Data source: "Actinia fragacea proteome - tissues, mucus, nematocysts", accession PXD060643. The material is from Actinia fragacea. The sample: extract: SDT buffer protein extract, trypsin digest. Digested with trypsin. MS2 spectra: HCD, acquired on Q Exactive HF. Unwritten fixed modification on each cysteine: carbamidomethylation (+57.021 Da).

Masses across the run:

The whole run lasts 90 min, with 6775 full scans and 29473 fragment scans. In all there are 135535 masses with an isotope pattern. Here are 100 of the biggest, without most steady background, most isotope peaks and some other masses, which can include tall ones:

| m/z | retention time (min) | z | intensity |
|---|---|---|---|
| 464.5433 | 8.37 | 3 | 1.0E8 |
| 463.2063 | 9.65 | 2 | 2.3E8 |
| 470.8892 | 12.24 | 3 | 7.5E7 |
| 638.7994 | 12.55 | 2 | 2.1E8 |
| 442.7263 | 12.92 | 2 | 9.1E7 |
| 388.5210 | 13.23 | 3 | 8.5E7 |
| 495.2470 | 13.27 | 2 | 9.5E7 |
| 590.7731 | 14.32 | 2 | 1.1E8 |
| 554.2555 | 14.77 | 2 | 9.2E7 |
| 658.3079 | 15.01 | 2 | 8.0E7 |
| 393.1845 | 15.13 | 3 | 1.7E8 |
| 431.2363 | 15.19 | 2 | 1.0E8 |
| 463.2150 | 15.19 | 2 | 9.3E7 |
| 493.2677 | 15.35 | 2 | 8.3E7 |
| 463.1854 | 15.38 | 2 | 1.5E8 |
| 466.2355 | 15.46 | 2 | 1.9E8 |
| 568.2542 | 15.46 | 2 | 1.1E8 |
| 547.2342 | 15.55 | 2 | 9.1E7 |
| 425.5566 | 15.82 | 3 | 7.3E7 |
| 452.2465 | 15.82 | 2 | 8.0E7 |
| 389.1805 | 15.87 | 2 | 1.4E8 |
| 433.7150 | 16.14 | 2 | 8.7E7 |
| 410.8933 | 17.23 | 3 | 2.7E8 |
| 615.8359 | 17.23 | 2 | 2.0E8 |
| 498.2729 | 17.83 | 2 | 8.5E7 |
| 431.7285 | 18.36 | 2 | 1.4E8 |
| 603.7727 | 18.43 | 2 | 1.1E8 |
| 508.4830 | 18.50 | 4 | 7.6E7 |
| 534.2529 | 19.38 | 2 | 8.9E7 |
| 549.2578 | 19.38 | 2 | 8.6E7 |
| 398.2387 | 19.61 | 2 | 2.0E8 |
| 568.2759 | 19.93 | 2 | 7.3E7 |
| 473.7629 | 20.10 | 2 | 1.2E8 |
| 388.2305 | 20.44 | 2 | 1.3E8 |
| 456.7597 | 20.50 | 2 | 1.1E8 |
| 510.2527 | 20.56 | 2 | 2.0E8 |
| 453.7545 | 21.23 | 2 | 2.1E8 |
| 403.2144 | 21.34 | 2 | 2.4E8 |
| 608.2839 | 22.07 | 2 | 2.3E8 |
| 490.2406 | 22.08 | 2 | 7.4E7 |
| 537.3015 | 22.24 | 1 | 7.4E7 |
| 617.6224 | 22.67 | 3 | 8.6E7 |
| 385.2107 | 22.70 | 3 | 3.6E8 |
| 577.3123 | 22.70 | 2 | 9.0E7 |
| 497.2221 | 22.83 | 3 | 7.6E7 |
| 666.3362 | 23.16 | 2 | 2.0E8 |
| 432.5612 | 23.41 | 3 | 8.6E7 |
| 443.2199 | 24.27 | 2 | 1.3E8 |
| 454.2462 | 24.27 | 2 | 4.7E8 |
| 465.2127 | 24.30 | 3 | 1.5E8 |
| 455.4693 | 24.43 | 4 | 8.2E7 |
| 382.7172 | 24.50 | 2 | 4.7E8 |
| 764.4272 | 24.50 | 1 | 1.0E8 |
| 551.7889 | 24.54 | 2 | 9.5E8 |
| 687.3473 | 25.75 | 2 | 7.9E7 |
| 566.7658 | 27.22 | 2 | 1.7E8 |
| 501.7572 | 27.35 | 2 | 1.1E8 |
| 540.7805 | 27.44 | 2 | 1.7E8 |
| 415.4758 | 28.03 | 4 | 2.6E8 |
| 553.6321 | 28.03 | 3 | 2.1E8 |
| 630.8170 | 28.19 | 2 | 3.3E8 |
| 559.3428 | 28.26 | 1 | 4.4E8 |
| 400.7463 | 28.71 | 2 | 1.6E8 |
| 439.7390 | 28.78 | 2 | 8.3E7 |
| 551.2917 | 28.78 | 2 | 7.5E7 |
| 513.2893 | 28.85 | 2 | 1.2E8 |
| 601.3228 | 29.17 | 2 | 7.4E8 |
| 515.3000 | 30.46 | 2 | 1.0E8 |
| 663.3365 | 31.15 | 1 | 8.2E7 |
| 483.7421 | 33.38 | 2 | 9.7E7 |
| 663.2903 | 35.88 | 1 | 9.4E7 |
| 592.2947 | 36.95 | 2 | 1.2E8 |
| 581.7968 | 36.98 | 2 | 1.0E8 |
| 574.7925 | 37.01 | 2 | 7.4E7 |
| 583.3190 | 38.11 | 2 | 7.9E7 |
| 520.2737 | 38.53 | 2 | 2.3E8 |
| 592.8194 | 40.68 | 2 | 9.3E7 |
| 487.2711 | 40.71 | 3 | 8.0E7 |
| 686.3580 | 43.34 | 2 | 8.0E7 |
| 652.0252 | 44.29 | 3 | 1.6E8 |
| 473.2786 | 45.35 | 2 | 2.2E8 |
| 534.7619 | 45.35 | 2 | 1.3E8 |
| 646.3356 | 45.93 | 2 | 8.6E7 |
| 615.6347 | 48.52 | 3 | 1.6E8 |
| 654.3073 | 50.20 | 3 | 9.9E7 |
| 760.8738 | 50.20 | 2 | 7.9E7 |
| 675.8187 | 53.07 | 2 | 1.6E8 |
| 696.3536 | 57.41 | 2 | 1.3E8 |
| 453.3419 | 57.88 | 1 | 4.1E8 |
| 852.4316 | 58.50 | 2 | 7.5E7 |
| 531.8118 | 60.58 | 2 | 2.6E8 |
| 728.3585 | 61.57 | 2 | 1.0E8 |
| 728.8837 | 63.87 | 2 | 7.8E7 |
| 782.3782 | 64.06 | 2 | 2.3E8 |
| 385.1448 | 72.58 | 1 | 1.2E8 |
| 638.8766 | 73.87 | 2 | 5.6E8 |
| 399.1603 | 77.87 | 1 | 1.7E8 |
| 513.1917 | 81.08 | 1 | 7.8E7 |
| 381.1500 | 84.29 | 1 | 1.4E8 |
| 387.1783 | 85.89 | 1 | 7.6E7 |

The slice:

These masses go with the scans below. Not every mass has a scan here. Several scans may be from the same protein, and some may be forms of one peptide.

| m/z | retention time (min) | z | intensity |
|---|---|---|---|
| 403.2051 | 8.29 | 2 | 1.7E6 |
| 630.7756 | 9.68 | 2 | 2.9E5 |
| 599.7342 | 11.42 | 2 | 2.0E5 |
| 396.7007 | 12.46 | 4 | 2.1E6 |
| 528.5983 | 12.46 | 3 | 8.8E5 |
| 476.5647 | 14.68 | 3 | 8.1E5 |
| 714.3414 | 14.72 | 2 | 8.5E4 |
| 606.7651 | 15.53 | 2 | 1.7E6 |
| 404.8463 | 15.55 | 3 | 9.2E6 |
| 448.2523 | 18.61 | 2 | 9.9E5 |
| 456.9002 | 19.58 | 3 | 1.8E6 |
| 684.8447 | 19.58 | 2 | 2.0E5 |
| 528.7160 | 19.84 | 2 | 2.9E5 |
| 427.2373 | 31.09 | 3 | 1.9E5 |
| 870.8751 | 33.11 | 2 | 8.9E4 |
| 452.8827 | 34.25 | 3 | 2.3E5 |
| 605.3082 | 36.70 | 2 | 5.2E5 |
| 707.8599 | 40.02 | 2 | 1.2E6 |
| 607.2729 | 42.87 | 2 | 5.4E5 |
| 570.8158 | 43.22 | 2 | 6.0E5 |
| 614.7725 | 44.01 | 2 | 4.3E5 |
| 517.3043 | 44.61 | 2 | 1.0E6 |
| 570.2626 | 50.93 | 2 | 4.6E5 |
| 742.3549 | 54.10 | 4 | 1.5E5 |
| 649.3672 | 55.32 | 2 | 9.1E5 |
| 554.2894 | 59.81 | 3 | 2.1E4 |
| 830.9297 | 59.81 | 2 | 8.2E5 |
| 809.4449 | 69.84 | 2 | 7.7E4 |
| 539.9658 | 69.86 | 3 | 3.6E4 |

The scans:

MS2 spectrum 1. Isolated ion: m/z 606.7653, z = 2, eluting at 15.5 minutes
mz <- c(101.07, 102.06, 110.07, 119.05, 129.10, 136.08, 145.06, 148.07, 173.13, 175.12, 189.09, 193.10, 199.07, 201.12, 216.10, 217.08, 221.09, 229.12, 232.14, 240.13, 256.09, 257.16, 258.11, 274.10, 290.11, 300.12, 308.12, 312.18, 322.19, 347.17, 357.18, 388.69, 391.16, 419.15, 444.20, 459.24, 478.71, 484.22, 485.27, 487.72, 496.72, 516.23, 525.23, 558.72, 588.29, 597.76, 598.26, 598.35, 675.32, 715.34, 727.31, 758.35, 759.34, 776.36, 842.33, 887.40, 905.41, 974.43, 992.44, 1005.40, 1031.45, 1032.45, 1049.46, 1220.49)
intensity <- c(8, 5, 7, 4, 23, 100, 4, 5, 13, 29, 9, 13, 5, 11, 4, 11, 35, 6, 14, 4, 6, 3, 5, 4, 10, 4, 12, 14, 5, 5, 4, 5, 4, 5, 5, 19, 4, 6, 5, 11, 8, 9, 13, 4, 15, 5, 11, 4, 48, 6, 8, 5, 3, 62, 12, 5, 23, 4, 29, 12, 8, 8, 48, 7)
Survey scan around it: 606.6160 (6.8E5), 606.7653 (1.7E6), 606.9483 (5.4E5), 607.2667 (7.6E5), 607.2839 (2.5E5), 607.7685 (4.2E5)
Interpretation: YGSETSEFHR
Conf.: high, 99%
Source protein: Heat shock protein homolog (LOC116303828, A0A6P8ISI5, Actinia tenebrosa)
Marked peaks: imm(E) = 102.06 | imm(H) = 110.07 | imm(Y) = 136.08 | internal GS = 145.06 | y1 = 175.12 | internal TS = 189.09 | a2 = 193.10 | internal SE-H2O = 199.07 | internal SE = 217.08 | b2 = 221.09 | internal GSE-H2O = 256.09 | internal GSE = 274.10 | b3-H2O = 290.11 | b3 = 308.12 | y2 = 312.18 | y6++ = 388.69 | b4-H2O = 419.15 | y7-H2O++ = 444.20 | y3 = 459.24 | y8-H2O++ = 487.72 | y8++ = 496.72 | y9-H2O++ = 516.23 | y9++ = 525.23 | y4 = 588.29 | precursor-H2O++ = 597.76 | y5 = 675.32 | y6-H2O = 758.35 | y6-NH3 = 759.34 | y6 = 776.36 | y7-H2O = 887.40 | y7 = 905.41 | y8-H2O = 974.43 | y8 = 992.44 | y9-H2O = 1031.45 | y9-H2O iso1 = 1032.45 | y9 = 1049.46

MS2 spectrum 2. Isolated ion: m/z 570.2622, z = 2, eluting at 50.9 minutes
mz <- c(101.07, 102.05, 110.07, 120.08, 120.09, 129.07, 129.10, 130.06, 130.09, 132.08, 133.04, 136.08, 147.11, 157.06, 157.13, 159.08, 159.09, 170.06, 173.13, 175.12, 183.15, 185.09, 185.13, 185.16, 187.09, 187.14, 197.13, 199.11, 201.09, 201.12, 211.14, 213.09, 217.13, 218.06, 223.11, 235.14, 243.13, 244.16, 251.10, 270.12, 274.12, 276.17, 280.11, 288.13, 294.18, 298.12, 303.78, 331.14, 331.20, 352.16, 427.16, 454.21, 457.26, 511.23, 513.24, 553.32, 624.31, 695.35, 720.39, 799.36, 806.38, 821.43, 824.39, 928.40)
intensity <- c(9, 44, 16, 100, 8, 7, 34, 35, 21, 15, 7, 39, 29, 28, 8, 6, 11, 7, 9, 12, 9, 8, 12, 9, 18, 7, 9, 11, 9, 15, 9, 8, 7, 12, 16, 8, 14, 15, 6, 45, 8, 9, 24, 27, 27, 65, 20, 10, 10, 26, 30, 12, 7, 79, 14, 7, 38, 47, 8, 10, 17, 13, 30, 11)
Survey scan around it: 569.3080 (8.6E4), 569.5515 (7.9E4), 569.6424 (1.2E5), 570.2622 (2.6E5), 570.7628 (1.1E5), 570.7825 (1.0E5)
Interpretation: EWEALGCFK
Conf.: high, 99%
Source protein: A disintegrin and metalloproteinase with thrombospondin motifs adt-2-like (LOC116287402, A0A6P8H0I0, Actinia tenebrosa)
Marked peaks: a1 = 102.05 | imm(F) = 120.08 | y1-H2O = 129.10 | y1-NH3 = 130.09 | imm(C(cam)) = 133.04 | y1 = 147.11 | internal AL-CO = 157.13 | imm(W) = 159.09 | internal AL = 185.13 | internal EA = 201.09 | internal GC = 218.06 | y2-H2O = 276.17 | a2 = 288.13 | y2 = 294.18 | b2-H2O = 298.12 | internal LGC = 331.14 | b3-H2O = 427.16 | y3 = 454.21 | y4 = 511.23 | y5 = 624.31 | y6 = 695.35 | y7-H2O = 806.38 | y7 = 824.39

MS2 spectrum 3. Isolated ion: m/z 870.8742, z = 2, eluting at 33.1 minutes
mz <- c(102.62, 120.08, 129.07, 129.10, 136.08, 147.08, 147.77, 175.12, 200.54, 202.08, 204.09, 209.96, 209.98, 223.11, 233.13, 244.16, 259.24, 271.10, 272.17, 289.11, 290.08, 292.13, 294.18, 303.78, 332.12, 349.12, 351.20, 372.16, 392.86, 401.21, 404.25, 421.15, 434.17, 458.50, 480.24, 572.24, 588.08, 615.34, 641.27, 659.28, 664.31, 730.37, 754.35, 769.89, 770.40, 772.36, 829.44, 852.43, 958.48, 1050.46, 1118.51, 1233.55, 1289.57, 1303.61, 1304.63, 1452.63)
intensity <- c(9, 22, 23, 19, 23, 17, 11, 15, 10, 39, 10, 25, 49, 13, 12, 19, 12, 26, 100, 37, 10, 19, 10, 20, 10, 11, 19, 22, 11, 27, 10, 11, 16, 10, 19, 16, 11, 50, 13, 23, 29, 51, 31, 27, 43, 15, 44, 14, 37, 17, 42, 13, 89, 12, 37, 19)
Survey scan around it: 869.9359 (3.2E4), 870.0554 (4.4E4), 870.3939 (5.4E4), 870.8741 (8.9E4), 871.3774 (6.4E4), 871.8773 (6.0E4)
Interpretation: SNSYGNCEVDTIEPR
Conf.: high, 99%
Source protein: Titin-like isoform X1 (LOC116296175, A0A6P8HUC3, Actinia tenebrosa)
Marked peaks: imm(Y) = 136.08 | y1 = 175.12 | b2 = 202.08 | b3-H2O = 271.10 | y2 = 272.17 | b3 = 289.11 | internal CE = 290.08 | y3 = 401.21 | b4-H2O = 434.17 | y5 = 615.34 | y6 = 730.37 | y7 = 829.44 | y8 = 958.48 | y9 = 1118.51 | y11 = 1289.57 | y12 = 1452.63

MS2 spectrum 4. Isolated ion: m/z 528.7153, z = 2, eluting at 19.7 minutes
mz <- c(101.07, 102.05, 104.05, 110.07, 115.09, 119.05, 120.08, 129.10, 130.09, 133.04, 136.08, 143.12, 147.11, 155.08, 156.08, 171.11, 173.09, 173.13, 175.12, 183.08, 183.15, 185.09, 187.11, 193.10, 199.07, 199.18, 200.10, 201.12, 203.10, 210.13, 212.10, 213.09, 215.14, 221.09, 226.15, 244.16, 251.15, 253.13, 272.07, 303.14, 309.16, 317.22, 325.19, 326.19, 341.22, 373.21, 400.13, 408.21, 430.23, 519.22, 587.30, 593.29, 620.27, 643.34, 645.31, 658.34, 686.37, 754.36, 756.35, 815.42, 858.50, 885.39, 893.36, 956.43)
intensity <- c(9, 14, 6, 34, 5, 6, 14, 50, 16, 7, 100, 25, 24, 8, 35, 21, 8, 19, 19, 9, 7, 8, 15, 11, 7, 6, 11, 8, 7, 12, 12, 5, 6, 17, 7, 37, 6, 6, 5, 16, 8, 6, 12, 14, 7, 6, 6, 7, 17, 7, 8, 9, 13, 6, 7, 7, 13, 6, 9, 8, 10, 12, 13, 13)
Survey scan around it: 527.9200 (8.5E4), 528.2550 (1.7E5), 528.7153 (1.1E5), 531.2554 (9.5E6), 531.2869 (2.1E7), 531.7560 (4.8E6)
Compared with scan 1, the neutral mass is about 156.10 Da lighter. Recurring here: scan 1's b2. Shifted by that mass: scan 1's y2 to 156.08 (y1 here), y3 to 303.14 (y2 here), y5 to 519.22 (y4 here), y6 to 620.27 (y5 here), y9 to 893.36 (y8 here).
Interpretation: YGSETSEFH
Conf.: fairly high, 90%
Source protein: Heat shock protein homolog (LOC116303828, A0A6P8ISI5, Actinia tenebrosa)
Marked peaks: imm(E) = 102.05 | imm(H) = 110.07 | imm(F) = 120.08 | imm(Y) = 136.08 | y1 = 156.08 | a2 = 193.10 | b2 = 221.09 | y2 = 303.14 | y4 = 519.22 | y5 = 620.27 | y8 = 893.36

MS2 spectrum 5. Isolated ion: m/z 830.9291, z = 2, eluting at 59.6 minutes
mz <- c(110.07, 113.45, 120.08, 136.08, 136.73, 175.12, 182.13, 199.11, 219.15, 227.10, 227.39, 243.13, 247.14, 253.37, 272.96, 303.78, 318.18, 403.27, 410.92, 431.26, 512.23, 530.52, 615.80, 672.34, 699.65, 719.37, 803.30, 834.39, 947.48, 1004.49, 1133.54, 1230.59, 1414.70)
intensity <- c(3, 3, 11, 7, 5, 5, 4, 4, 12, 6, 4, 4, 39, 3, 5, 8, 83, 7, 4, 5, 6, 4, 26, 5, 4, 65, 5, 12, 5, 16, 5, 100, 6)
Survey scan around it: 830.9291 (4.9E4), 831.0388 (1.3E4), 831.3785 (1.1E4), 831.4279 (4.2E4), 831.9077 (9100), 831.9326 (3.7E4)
Interpretation: VFALPEGIDPSSVSSR
Conf.: high, 99%
Source protein: Heat shock protein homolog (LOC116303828, A0A6P8ISI5, Actinia tenebrosa)
Marked peaks: imm(F) = 120.08 | y1 = 175.12 | internal PE-CO = 199.11 | a2 = 219.15 | internal PE = 227.10 | b2 = 247.14 | b3 = 318.18 | a4 = 403.27 | b4 = 431.26 | internal PEGID = 512.23 | y12++ = 615.80 | y13++ = 672.34 | y7 = 719.37 | y8 = 834.39 | y9 = 947.48 | y10 = 1004.49 | y11 = 1133.54 | y12 = 1230.59 | y14 = 1414.70

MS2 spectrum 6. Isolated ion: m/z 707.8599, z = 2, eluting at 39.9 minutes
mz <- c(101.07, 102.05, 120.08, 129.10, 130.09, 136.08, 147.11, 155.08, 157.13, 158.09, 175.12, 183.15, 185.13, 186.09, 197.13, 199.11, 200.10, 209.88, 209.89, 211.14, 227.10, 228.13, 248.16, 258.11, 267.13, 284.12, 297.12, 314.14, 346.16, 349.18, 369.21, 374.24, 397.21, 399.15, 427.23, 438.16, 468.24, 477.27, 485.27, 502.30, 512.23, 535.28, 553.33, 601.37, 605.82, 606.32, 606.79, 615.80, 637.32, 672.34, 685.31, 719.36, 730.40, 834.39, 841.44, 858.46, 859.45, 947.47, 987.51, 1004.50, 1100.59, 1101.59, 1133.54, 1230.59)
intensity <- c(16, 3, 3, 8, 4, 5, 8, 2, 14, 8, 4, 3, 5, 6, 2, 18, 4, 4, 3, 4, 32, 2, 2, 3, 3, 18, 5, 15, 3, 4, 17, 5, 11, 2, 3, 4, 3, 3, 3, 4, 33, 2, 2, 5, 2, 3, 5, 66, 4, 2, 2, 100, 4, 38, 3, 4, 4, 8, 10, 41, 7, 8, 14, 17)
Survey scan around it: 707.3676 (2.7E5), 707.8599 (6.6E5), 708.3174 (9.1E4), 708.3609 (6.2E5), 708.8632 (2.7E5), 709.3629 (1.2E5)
Relative to scan 5, the neutral mass is about 246.14 Da lighter. Shared peaks include scan 5's y7, y8, y9, y10, y11, y12, y12++ and y13++. Moved by the same mass: that scan's b4 to 185.13 (b2 here).
Interpretation: ALPEGIDPSSVSSR
Conf.: high, 99%
Source protein: Heat shock protein homolog (LOC116303828, A0A6P8ISI5, Actinia tenebrosa)
Marked peaks: imm(E) = 102.05 | a2 = 157.13 | y1-NH3 = 158.09 | y1 = 175.12 | internal LP-CO = 183.15 | b2 = 185.13 | internal PE-CO = 199.11 | internal LP = 211.14 | internal PE = 227.10 | internal PEG = 284.12 | y3 = 349.18 | internal LPEG = 397.21 | b5 = 468.24 | internal PEGID = 512.23 | y5 = 535.28 | y12-H2O++ = 606.79 | y12++ = 615.80 | y13++ = 672.34 | y7 = 719.36 | y8 = 834.39 | y9 = 947.47 | y10 = 1004.50 | y11 = 1133.54 | y12 = 1230.59

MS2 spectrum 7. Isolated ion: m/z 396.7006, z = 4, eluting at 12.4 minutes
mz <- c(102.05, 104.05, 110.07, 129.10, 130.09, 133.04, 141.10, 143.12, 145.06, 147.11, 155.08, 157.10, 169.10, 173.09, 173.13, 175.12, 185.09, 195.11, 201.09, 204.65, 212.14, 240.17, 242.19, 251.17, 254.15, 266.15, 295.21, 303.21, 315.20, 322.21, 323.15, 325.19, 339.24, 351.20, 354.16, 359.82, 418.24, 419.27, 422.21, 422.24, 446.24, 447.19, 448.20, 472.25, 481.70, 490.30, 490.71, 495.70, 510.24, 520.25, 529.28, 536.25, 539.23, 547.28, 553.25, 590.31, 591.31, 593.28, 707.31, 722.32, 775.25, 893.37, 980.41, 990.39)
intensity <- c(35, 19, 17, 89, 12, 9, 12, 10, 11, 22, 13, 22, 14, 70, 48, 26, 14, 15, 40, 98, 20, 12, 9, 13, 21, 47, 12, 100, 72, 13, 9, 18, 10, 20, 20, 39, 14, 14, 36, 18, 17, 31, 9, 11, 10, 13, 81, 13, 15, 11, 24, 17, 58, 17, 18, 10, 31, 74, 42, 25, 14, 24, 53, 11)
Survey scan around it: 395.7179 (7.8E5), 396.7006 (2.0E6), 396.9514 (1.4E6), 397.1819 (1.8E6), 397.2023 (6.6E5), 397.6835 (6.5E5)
Interpretation: LKPPAPSGECEDKR
Conf.: high, 99%
Source protein: Uncharacterized protein LOC116297886 (LOC116297886, A0A6P8I2N1, Actinia tenebrosa)
Marked peaks: imm(E) = 102.05 | imm(C(cam)) = 133.04 | y1 = 175.12 | b2 = 242.19 | internal PPA = 266.15 | y2 = 303.21 | b3-NH3 = 322.21 | b3 = 339.24 | y5++ = 354.16 | y9+++ = 359.82 | y3 = 418.24 | b4-NH3 = 419.27 | y7++ = 447.19 | y12+++ = 448.20 | y8-H2O++ = 481.70 | b5-NH3 = 490.30 | y8++ = 490.71 | y9++ = 539.23 | y4 = 547.28 | y5 = 707.31 | y7 = 893.37 | y8 = 980.41

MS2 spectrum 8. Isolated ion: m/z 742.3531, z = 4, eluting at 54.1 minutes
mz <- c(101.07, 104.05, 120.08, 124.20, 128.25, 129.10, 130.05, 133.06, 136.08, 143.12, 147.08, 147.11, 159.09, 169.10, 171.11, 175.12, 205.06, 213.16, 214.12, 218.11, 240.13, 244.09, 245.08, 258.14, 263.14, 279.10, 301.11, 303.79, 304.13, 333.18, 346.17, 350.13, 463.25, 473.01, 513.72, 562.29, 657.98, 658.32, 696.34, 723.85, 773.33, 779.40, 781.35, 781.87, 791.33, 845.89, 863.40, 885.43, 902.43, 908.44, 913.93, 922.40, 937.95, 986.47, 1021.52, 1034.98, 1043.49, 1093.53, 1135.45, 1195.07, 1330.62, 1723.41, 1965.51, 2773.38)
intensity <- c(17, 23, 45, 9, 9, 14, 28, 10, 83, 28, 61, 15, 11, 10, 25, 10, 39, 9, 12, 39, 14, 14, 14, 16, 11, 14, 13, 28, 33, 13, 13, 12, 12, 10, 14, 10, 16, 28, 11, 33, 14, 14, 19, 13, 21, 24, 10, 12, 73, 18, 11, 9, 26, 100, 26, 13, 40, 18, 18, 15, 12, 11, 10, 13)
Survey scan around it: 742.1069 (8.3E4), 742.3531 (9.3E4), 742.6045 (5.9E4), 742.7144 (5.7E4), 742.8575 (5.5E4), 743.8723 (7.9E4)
Interpretation: VAYDQGFVNPALEDIREEEEEEKQK picked at isotope +1
Conf.: medium, 80%
Other contenders: VAYDQ(deam)GFVNPALEDIREEEEEEKQK (very low, 5%)
Source protein: Titin-like isoform X1 (LOC116296175, A0A6P8HUC3, Actinia tenebrosa)
Marked peaks (best match): imm(Q) = 101.07 | imm(F) = 120.08 | y1-H2O = 129.10 | imm(Y) = 136.08 | a2 = 143.12 | y1 = 147.11 | internal PA = 169.10 | b2 = 171.11 | internal VN = 214.12 | internal DQ = 244.09 | internal ED = 245.08 | y2-NH3 = 258.14 | internal YD = 279.10 | internal DQG = 301.11 | internal AYD = 350.13 | y16+++ = 657.98 | y16+++ iso1 = 658.32 | y11++ = 723.85 | b7 = 781.35 | y13++ = 845.89 | b8-NH3 = 863.40 | y14++ = 902.43 | y15++ = 937.95 | y16++ = 986.47 | y17-NH3++ = 1034.98 | y17++ = 1043.49 | y20++ = 1195.07

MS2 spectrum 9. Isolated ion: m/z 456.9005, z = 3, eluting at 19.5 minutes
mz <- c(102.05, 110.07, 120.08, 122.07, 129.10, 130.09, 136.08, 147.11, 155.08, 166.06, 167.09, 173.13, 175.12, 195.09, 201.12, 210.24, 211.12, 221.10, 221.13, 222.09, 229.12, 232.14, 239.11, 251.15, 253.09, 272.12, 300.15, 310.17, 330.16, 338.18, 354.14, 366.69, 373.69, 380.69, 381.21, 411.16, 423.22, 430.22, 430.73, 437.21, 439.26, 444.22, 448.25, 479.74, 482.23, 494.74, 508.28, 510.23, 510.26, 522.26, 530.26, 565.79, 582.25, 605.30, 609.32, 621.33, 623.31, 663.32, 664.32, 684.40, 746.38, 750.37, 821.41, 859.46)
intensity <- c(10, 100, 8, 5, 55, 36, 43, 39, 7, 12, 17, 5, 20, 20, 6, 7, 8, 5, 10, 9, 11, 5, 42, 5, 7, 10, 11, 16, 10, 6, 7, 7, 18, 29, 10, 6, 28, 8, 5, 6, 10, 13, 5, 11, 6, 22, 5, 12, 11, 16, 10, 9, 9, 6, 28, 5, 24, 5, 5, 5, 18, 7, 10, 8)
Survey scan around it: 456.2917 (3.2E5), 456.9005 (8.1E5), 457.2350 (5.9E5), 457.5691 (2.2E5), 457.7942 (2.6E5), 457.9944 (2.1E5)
Interpretation: THDGVLHVEAYK
Conf.: high, 99%
Source protein: Heat shock protein homolog (LOC116303828, A0A6P8ISI5, Actinia tenebrosa)
Marked peaks: imm(E) = 102.05 | imm(H) = 110.07 | y1-H2O = 129.10 | y1-NH3 = 130.09 | imm(Y) = 136.08 | y1 = 147.11 | internal VE-CO = 201.12 | a2 = 211.12 | b2-H2O = 221.10 | internal VE = 229.12 | b2 = 239.11 | internal LH = 251.15 | internal HD = 253.09 | internal DGV = 272.12 | internal VEA = 300.15 | y2 = 310.17 | b3 = 354.14 | y6++ = 373.69 | b7++ = 380.69 | y3 = 381.21 | b4 = 411.16 | y11+++ = 423.22 | b8++ = 430.22 | internal HVEA = 437.21 | a5 = 482.23 | b9++ = 494.74 | y9++ = 508.28 | b5 = 510.23 | y4 = 510.26 | b10++ = 530.26 | y10++ = 565.79 | b6-H2O = 605.30 | y5 = 609.32 | b6 = 623.31 | y6 = 746.38 | y7 = 859.46

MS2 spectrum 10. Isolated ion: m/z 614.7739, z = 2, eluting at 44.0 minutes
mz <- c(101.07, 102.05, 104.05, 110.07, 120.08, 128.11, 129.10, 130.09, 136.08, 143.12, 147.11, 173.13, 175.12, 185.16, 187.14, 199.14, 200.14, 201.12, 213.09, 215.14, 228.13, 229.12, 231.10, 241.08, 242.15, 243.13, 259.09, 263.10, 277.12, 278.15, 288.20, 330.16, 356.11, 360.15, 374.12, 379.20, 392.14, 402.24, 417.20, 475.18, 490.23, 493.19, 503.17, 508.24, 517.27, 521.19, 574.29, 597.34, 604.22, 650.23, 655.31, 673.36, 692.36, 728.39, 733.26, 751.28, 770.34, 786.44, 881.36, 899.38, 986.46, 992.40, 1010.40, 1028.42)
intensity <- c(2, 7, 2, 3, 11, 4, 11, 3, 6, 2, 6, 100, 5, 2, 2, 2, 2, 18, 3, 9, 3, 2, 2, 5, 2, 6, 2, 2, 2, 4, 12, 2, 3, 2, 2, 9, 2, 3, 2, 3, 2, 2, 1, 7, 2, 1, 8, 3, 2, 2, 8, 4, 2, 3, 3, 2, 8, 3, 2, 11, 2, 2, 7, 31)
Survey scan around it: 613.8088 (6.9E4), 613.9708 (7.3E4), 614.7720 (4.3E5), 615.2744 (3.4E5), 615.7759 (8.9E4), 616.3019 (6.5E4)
Interpretation: SIEEDFETMK
Conf.: high, 99%
Source protein: 60S ribosomal protein L3-like (LOC116289539, A0A6P8HIE7, Actinia tenebrosa)
Marked peaks: imm(E) = 102.05 | imm(M) = 104.05 | imm(F) = 120.08 | y1-H2O = 129.10 | y1-NH3 = 130.09 | y1 = 147.11 | a2 = 173.13 | b2 = 201.12 | internal ET-H2O = 213.09 | internal IE-CO = 215.14 | internal ET = 231.10 | internal EE-H2O = 241.08 | internal IE = 243.13 | internal EE = 259.09 | internal DF = 263.10 | internal FE = 277.12 | y2 = 278.15 | b3 = 330.16 | internal EED-H2O = 356.11 | internal EED = 374.12 | y3 = 379.20 | internal EDF = 392.14 | y4-H2O = 490.23 | internal DFET = 493.19 | y4 = 508.24 | internal EEDF = 521.19 | y5 = 655.31 | y6 = 770.34 | y7-H2O = 881.36 | y7 = 899.38 | y8-H2O = 1010.40 | y8 = 1028.42

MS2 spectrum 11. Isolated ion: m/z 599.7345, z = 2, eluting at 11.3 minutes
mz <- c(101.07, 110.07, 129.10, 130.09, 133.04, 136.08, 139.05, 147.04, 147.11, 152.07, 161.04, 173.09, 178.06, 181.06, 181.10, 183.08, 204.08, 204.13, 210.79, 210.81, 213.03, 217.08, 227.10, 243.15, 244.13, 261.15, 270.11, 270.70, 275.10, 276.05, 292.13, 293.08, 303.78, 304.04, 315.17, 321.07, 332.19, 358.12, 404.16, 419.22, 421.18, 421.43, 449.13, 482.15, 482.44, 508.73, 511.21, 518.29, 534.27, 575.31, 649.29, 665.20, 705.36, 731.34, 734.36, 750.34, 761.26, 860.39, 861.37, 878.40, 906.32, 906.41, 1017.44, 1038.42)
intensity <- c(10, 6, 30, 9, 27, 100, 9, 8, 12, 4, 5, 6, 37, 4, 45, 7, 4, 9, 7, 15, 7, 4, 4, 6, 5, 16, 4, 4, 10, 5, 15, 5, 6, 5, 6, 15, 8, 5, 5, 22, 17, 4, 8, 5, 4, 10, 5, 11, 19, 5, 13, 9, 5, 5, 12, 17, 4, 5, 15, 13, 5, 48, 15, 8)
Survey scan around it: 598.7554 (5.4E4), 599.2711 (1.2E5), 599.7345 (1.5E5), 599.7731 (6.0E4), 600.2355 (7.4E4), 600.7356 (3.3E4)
Interpretation: CCQTDLCNK
Conf.: high, 99%
Source protein: A disintegrin and metalloproteinase with thrombospondin motifs adt-2-like (LOC116287402, A0A6P8H0I0, Actinia tenebrosa)
Marked peaks: imm(Q) = 101.07 | y1-H2O = 129.10 | y1-NH3 = 130.09 | a1 = 133.04 | y1 = 147.11 | y2-H2O = 243.15 | y2-NH3 = 244.13 | y2 = 261.15 | a2 = 293.08 | b2 = 321.07 | y3-NH3 = 404.16 | y3 = 421.18 | b3 = 449.13 | y8-NH3++ = 511.21 | y4 = 534.27 | y5 = 649.29 | b5 = 665.20 | y6 = 750.34 | b6-NH3 = 761.26 | y7-H2O = 860.39 | y7-NH3 = 861.37 | y7 = 878.40

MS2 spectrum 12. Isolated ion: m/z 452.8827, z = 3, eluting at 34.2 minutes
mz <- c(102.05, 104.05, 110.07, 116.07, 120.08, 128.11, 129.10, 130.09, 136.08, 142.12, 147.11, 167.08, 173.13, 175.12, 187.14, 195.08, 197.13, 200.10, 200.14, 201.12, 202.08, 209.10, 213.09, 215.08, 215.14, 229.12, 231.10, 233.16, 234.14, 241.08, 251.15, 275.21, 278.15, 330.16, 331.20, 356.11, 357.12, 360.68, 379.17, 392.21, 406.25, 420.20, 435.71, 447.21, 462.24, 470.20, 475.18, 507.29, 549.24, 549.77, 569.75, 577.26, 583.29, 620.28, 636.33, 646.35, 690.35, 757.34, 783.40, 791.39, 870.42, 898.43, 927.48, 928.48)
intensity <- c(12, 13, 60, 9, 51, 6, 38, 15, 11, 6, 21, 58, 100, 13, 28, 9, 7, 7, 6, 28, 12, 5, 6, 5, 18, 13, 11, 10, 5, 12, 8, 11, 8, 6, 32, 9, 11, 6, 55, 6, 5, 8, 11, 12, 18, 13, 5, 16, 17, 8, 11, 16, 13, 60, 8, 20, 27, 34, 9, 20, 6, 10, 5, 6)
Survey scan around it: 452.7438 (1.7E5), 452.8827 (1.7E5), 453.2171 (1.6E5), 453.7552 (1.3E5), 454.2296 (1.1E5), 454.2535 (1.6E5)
Compared with scan 10, this peptide measures about 128.09 Da heavier. Recurring here: that scan's b2, b3 and y1. Shifted by that mass: that scan's y2 to 406.25 (y3 here), y3 to 507.29 (y4 here), y4 to 636.33 (y5 here), y5 to 783.40 (y6 here), y6 to 898.43 (y7 here).
Interpretation: SIEEDFETMKK
Conf.: high, 99%
Source protein: 60S ribosomal protein L3-like (LOC116289539, A0A6P8HIE7, Actinia tenebrosa)
Marked peaks: imm(E) = 102.05 | imm(M) = 104.05 | imm(F) = 120.08 | y1-H2O = 129.10 | y1-NH3 = 130.09 | y1 = 147.11 | a2 = 173.13 | b2 = 201.12 | y2 = 275.21 | b3 = 330.16 | y6++ = 392.21 | y3 = 406.25 | precursor-NH3+++ = 447.21 | y4 = 507.29 | y9-H2O++ = 569.75 | y5 = 636.33 | y6 = 783.40 | y7 = 898.43

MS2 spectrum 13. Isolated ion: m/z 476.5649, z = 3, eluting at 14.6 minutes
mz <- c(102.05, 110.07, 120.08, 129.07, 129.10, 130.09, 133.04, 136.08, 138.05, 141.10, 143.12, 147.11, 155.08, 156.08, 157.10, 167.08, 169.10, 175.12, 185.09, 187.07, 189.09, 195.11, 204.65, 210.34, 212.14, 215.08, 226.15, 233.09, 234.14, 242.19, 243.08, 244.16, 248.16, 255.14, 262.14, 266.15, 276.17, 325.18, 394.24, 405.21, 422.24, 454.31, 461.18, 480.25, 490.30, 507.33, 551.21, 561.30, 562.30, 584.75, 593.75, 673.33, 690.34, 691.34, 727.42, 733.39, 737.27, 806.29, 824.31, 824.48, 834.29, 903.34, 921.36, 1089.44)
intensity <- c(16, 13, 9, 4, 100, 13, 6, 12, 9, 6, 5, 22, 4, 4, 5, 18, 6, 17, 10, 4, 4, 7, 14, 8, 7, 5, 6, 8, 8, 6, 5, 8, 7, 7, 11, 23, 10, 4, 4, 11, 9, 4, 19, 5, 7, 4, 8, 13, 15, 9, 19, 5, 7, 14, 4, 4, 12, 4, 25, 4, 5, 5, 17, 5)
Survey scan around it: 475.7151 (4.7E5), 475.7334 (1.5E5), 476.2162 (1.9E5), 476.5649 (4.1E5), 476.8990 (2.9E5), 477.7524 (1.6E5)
Against scan 7, this peptide measures about 156.10 Da lighter. Recurring here: scan 7's b2. Moved by the same mass: that scan's y2 to 147.11 (y1 here), y3 to 262.14 (y2 here), y5 to 551.21 (y4 here), y7 to 737.27 (y6 here), y8 to 824.31 (y7 here).
Interpretation: LKPPAPSGECEDK
Conf.: high, 99%
Source protein: Uncharacterized protein LOC116297886 (LOC116297886, A0A6P8I2N1, Actinia tenebrosa)
Marked peaks: imm(E) = 102.05 | y1-H2O = 129.10 | y1-NH3 = 130.09 | imm(C(cam)) = 133.04 | y1 = 147.11 | b2 = 242.19 | y2 = 262.14 | internal PPA = 266.15 | internal KPPA = 394.24 | y8++ = 461.18 | b5-NH3 = 490.30 | b5 = 507.33 | y4 = 551.21 | y11-H2O++ = 584.75 | y11++ = 593.75 | y6 = 737.27 | y7-H2O = 806.29 | y7 = 824.31 | y8-H2O = 903.34 | y8 = 921.36 | y10 = 1089.44

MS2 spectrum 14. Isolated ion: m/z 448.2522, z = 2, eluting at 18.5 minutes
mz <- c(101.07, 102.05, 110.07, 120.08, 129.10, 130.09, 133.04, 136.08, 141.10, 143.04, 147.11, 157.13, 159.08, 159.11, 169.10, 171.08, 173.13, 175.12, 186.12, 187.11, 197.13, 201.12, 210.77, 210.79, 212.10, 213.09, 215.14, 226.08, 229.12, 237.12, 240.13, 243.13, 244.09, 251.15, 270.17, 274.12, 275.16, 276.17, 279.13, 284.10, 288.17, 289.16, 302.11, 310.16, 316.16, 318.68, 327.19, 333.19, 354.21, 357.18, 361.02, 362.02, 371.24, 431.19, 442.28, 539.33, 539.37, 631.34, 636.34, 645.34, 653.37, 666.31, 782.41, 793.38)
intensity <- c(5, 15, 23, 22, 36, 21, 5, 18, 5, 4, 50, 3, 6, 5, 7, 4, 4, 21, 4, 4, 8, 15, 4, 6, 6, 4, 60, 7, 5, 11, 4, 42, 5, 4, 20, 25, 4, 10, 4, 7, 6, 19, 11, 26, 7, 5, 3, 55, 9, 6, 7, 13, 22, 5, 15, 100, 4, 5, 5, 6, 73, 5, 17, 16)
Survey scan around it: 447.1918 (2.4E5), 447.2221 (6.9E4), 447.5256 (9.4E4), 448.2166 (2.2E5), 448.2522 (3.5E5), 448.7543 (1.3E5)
Interpretation: LENPAPVR
Conf.: high, 99%
Source protein: 60S ribosomal protein L3-like (LOC116289539, A0A6P8HIE7, Actinia tenebrosa)
Marked peaks: imm(E) = 102.05 | internal PA-CO = 141.10 | internal PA = 169.10 | y1 = 175.12 | internal PV = 197.13 | internal NP = 212.10 | a2 = 215.14 | internal EN-H2O = 226.08 | b2 = 243.13 | internal EN = 244.09 | y5++ = 270.17 | y6-NH3++ = 318.68 | y6++ = 327.19 | y3-NH3 = 354.21 | b3 = 357.18 | y3 = 371.24 | y4 = 442.28 | y5 = 539.33 | y6-NH3 = 636.34 | y6 = 653.37 | y7 = 782.41

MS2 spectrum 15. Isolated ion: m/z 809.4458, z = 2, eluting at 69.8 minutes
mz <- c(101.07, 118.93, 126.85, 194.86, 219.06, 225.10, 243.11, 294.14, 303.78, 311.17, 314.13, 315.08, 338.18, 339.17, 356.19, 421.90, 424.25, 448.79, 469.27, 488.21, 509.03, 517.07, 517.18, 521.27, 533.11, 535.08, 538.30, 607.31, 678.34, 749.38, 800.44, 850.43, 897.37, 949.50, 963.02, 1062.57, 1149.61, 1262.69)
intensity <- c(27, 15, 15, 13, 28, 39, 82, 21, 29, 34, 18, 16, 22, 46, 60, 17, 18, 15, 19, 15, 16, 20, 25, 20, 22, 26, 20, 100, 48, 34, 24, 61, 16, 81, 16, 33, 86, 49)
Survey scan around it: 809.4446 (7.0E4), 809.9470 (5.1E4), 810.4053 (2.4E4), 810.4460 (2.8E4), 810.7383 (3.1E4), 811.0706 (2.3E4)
Interpretation: QNILSIVTAAPESFK
Conf.: high, 99%
Source protein: Mucin-like protein isoform X1 (LOC116289128, A0A6P8H8M9, Actinia tenebrosa)
Marked peaks: a1 = 101.07 | b2-H2O = 225.10 | b2 = 243.11 | internal PES = 314.13 | b3-H2O = 338.18 | b3-NH3 = 339.17 | b3 = 356.19 | b4 = 469.27 | b5-H2O = 538.30 | y5 = 607.31 | y6 = 678.34 | y7 = 749.38 | precursor-H2O++ = 800.44 | y8 = 850.43 | y9 = 949.50 | y10 = 1062.57 | y11 = 1149.61 | y12 = 1262.69

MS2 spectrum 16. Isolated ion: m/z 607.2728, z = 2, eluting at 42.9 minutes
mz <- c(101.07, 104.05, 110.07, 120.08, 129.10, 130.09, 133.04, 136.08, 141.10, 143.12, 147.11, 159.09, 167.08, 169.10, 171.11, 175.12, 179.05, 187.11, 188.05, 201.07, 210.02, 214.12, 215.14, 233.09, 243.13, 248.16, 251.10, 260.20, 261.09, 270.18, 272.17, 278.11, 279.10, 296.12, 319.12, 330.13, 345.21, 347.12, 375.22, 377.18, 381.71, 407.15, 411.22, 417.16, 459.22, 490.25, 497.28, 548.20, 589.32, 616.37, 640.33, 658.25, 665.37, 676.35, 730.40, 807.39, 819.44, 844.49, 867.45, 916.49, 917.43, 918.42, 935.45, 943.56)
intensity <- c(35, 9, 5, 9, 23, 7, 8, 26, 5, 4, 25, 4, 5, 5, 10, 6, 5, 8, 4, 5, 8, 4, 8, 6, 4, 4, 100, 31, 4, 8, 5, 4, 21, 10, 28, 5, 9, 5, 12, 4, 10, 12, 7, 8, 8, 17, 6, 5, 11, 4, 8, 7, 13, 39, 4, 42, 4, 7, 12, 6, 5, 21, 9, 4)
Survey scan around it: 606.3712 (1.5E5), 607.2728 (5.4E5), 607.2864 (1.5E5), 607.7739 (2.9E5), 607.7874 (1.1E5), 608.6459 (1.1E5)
Interpretation: DYQMSVDDLK
Conf.: high, 99%
Source protein: Uncharacterized protein LOC116302625 (LOC116302625, A0A6P8IM05, Actinia tenebrosa)
Marked peaks: imm(Q) = 101.07 | imm(M) = 104.05 | y1-H2O = 129.10 | y1-NH3 = 130.09 | imm(Y) = 136.08 | y1 = 147.11 | internal SV-H2O = 169.10 | internal SV = 187.11 | a2 = 251.10 | y2 = 260.20 | b2-H2O = 261.09 | b2 = 279.10 | internal VDD = 330.13 | y3 = 375.22 | b3 = 407.15 | internal SVDD = 417.16 | y8-H2O++ = 459.22 | y4 = 490.25 | y5 = 589.32 | y6 = 676.35 | y7 = 807.39 | y8-H2O = 917.43 | y8-NH3 = 918.42 | y8 = 935.45

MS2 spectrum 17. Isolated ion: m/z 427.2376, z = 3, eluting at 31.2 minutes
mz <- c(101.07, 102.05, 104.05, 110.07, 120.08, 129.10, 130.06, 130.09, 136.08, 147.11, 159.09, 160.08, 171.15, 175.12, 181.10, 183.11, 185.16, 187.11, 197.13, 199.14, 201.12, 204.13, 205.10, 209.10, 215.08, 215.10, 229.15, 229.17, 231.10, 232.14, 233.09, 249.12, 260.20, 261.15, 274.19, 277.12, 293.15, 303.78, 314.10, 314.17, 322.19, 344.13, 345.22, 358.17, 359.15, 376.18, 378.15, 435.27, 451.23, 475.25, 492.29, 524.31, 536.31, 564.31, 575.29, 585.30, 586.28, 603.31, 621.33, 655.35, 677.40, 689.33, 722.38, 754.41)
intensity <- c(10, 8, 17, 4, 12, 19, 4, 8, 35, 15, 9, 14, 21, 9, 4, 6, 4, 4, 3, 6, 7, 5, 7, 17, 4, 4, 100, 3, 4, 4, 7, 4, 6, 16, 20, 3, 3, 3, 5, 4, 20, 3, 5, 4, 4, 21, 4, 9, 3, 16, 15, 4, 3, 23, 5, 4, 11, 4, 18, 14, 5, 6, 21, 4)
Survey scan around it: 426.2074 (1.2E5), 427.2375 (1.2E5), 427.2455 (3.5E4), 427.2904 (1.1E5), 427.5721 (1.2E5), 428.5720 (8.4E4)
Interpretation: AHIIEIQVN(deam)GGK
Conf.: high, 99%
Source protein: 60S ribosomal protein L3-like (LOC116289539, A0A6P8HIE7, Actinia tenebrosa)
Marked peaks: imm(Q) = 101.07 | imm(E) = 102.05 | imm(H) = 110.07 | y1-H2O = 129.10 | y1-NH3 = 130.09 | y1 = 147.11 | y2-NH3 = 187.11 | y2 = 204.13 | b2 = 209.10 | y3 = 261.15 | b3 = 322.19 | y4-H2O = 358.17 | y4-NH3 = 359.15 | y4 = 376.18 | b4 = 435.27 | y5 = 475.25 | a5 = 536.31 | b5 = 564.31 | y6-NH3 = 586.28 | y6 = 603.31 | b6 = 677.40

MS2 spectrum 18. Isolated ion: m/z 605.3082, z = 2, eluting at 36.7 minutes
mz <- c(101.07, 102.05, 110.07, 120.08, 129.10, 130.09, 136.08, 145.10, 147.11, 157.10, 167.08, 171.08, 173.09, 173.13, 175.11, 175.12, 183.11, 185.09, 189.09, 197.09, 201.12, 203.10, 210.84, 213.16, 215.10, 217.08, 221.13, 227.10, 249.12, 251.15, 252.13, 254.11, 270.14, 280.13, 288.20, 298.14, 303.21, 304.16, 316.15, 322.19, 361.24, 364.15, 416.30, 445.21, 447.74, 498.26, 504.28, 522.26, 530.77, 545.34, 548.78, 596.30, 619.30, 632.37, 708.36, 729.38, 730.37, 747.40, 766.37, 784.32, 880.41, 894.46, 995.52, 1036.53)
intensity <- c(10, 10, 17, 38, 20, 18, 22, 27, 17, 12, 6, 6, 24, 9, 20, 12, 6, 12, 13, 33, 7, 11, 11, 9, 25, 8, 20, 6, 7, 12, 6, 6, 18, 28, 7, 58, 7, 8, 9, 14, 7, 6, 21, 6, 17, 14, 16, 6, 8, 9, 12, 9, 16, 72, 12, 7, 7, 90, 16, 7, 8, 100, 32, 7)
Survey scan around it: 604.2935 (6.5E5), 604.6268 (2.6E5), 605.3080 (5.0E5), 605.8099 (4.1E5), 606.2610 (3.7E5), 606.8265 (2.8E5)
Interpretation: (ac)-ATTFDSELRK
Conf.: high, 99%
Source protein: Prefoldin subunit 1-like (LOC116288564, A0A6P8H4F3, Actinia tenebrosa)
Marked peaks: imm(E) = 102.05 | imm(F) = 120.08 | y1-H2O = 129.10 | y1-NH3 = 130.09 | y1 = 147.11 | internal TT-CO = 175.11 | internal TT-H2O = 185.09 | internal SE-CO = 189.09 | b2-H2O = 197.09 | internal TT = 203.10 | b2 = 215.10 | internal SE = 217.08 | internal TF-CO = 221.13 | internal TF = 249.12 | b3-H2O = 298.14 | y2 = 303.21 | b3 = 316.15 | internal TFD = 364.15 | y3 = 416.30 | b4-H2O = 445.21 | y7++ = 447.74 | y8++ = 498.26 | y4 = 545.34 | y9++ = 548.78 | precursor-H2O++ = 596.30 | y5 = 632.37 | y6-H2O = 729.38 | y6-NH3 = 730.37 | y6 = 747.40 | y7 = 894.46

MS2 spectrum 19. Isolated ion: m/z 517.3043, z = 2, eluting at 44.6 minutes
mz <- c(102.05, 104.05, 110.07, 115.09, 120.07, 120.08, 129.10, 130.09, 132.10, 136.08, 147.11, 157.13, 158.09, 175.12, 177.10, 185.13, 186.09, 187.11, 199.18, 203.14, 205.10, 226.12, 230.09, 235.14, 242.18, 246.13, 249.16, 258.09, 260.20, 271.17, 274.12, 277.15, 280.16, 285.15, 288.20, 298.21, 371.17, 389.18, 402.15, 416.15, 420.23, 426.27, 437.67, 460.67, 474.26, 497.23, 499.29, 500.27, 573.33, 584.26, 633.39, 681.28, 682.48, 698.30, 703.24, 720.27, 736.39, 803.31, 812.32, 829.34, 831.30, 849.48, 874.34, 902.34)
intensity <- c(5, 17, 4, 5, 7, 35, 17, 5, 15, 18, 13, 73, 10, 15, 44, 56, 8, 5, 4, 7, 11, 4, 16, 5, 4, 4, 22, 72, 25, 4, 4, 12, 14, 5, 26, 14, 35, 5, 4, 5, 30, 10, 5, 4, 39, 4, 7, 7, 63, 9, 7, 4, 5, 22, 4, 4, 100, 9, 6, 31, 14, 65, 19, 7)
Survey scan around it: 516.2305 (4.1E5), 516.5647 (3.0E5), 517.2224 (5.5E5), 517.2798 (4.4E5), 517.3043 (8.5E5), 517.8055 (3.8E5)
Interpretation: AIIYVGEIR
Conf.: high, 99%
Source protein: Beta-galactosidase (LOC116296428, A0A6P8HY59, Actinia tenebrosa)
Marked peaks: imm(E) = 102.05 | imm(Y) = 136.08 | a2 = 157.13 | y1-NH3 = 158.09 | y1 = 175.12 | b2 = 185.13 | internal IY-CO = 249.16 | y2-NH3 = 271.17 | internal IY = 277.15 | y2 = 288.20 | b3 = 298.21 | y4 = 474.26 | y5 = 573.33 | y6 = 736.39 | y7 = 849.48

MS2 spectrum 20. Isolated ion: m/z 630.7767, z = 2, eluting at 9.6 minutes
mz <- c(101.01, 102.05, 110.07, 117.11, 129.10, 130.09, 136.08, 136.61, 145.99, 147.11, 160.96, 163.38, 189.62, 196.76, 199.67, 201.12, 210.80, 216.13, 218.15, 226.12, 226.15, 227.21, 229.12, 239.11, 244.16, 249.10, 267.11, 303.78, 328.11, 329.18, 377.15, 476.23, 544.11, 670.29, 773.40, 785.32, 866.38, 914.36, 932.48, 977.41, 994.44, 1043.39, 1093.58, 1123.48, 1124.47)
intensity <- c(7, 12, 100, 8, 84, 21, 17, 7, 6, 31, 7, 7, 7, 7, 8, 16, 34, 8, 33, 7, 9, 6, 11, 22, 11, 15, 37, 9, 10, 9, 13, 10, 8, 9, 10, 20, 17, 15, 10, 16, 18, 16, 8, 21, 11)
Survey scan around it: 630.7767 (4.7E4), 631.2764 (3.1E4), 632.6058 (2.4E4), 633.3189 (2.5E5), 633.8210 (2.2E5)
Interpretation: HEQFQDEEAK
Conf.: high, 99%
Source protein: Titin-like isoform X1 (LOC116296175, A0A6P8HUC3, Actinia tenebrosa)
Marked peaks: imm(E) = 102.05 | imm(H) = 110.07 | y1-H2O = 129.10 | y1-NH3 = 130.09 | y1 = 147.11 | y2-NH3 = 201.12 | y2 = 218.15 | a2 = 239.11 | b2-H2O = 249.10 | b2 = 267.11 | b3-H2O = 377.15 | y4 = 476.23 | b5 = 670.29 | b6 = 785.32 | y7 = 866.38 | b7 = 914.36 | y8-NH3 = 977.41 | y8 = 994.44 | y9 = 1123.48

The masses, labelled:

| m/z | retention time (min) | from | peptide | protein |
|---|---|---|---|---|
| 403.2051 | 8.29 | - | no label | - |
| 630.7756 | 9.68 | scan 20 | HEQFQDEEAK | Titin-like isoform X1 (A0A6P8HUC3) |
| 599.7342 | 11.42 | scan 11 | CCQTDLCNK | A disintegrin and metalloproteinase with thrombospondin motifs adt-2-like (A0A6P8H0I0) |
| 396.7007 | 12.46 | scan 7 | LKPPAPSGECEDKR | Uncharacterized protein LOC116297886 (A0A6P8I2N1) |
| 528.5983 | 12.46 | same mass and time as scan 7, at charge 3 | LKPPAPSGECEDKR | Uncharacterized protein LOC116297886 (A0A6P8I2N1) |
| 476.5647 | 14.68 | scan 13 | LKPPAPSGECEDK | Uncharacterized protein LOC116297886 (A0A6P8I2N1) |
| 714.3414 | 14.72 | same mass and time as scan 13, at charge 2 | LKPPAPSGECEDK | Uncharacterized protein LOC116297886 (A0A6P8I2N1) |
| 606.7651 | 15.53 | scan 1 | YGSETSEFHR | Heat shock protein homolog (A0A6P8ISI5) |
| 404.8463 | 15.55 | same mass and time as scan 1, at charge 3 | YGSETSEFHR | Heat shock protein homolog (A0A6P8ISI5) |
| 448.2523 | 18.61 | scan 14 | LENPAPVR | 60S ribosomal protein L3-like (A0A6P8HIE7) |
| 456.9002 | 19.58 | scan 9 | THDGVLHVEAYK | Heat shock protein homolog (A0A6P8ISI5) |
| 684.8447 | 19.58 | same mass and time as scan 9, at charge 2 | THDGVLHVEAYK | Heat shock protein homolog (A0A6P8ISI5) |
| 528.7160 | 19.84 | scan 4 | YGSETSEFH | Heat shock protein homolog (A0A6P8ISI5) |
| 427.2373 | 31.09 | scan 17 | AHIIEIQVN(deam)GGK | 60S ribosomal protein L3-like (A0A6P8HIE7) |
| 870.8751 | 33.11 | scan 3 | SNSYGNCEVDTIEPR | Titin-like isoform X1 (A0A6P8HUC3) |
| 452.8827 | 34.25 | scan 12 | SIEEDFETMKK | 60S ribosomal protein L3-like (A0A6P8HIE7) |
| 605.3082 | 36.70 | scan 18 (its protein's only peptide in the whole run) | (ac)-ATTFDSELRK | Prefoldin subunit 1-like (A0A6P8H4F3) (rests on one peptide) |
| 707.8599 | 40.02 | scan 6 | ALPEGIDPSSVSSR | Heat shock protein homolog (A0A6P8ISI5) |
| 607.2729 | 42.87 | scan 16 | DYQMSVDDLK | Uncharacterized protein LOC116302625 (A0A6P8IM05) |
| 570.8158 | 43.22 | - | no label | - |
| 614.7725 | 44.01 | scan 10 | SIEEDFETMK | 60S ribosomal protein L3-like (A0A6P8HIE7) |
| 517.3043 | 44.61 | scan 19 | AIIYVGEIR | Beta-galactosidase (A0A6P8HY59) |
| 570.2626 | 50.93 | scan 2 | EWEALGCFK | A disintegrin and metalloproteinase with thrombospondin motifs adt-2-like (A0A6P8H0I0) |
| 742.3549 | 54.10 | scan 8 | VAYDQGFVNPALEDIREEEEEEKQK picked at isotope +1 (uncertain) | Titin-like isoform X1 (A0A6P8HUC3) |
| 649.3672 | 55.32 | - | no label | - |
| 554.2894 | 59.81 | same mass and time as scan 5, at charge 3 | VFALPEGIDPSSVSSR | Heat shock protein homolog (A0A6P8ISI5) |
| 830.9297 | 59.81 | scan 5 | VFALPEGIDPSSVSSR | Heat shock protein homolog (A0A6P8ISI5) |
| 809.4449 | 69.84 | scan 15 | QNILSIVTAAPESFK | Mucin-like protein isoform X1 (A0A6P8H8M9) |
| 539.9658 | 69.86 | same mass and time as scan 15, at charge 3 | QNILSIVTAAPESFK | Mucin-like protein isoform X1 (A0A6P8H8M9) |

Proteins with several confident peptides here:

- Scans 1, 4, 5, 6 and 9: 5 peptides of Heat shock protein homolog (LOC116303828, A0A6P8ISI5, Actinia tenebrosa). These scans cover residues 42-67 and 69-80 of its 196 residues.
- Scans 2 and 11: 2 peptides of A disintegrin and metalloproteinase with thrombospondin motifs adt-2-like (LOC116287402, A0A6P8H0I0, Actinia tenebrosa). These scans cover residues 23-31 and 301-309 of its 344 residues.
- Scans 3, 8 and 20: 3 peptides of Titin-like isoform X1 (LOC116296175, A0A6P8HUC3, Actinia tenebrosa). These scans cover residues 672-681, 1381-1395 and 3006-3030 of its 3754 residues.
- Scans 7 and 13: 2 peptides of Uncharacterized protein LOC116297886 (LOC116297886, A0A6P8I2N1, Actinia tenebrosa). These scans cover residues 88-101 of its 144 residues.
- Scans 10, 12, 14 and 17: 4 peptides of 60S ribosomal protein L3-like (LOC116289539, A0A6P8HIE7, Actinia tenebrosa). These scans cover residues 145-155, 178-189 and 202-209 of its 406 residues.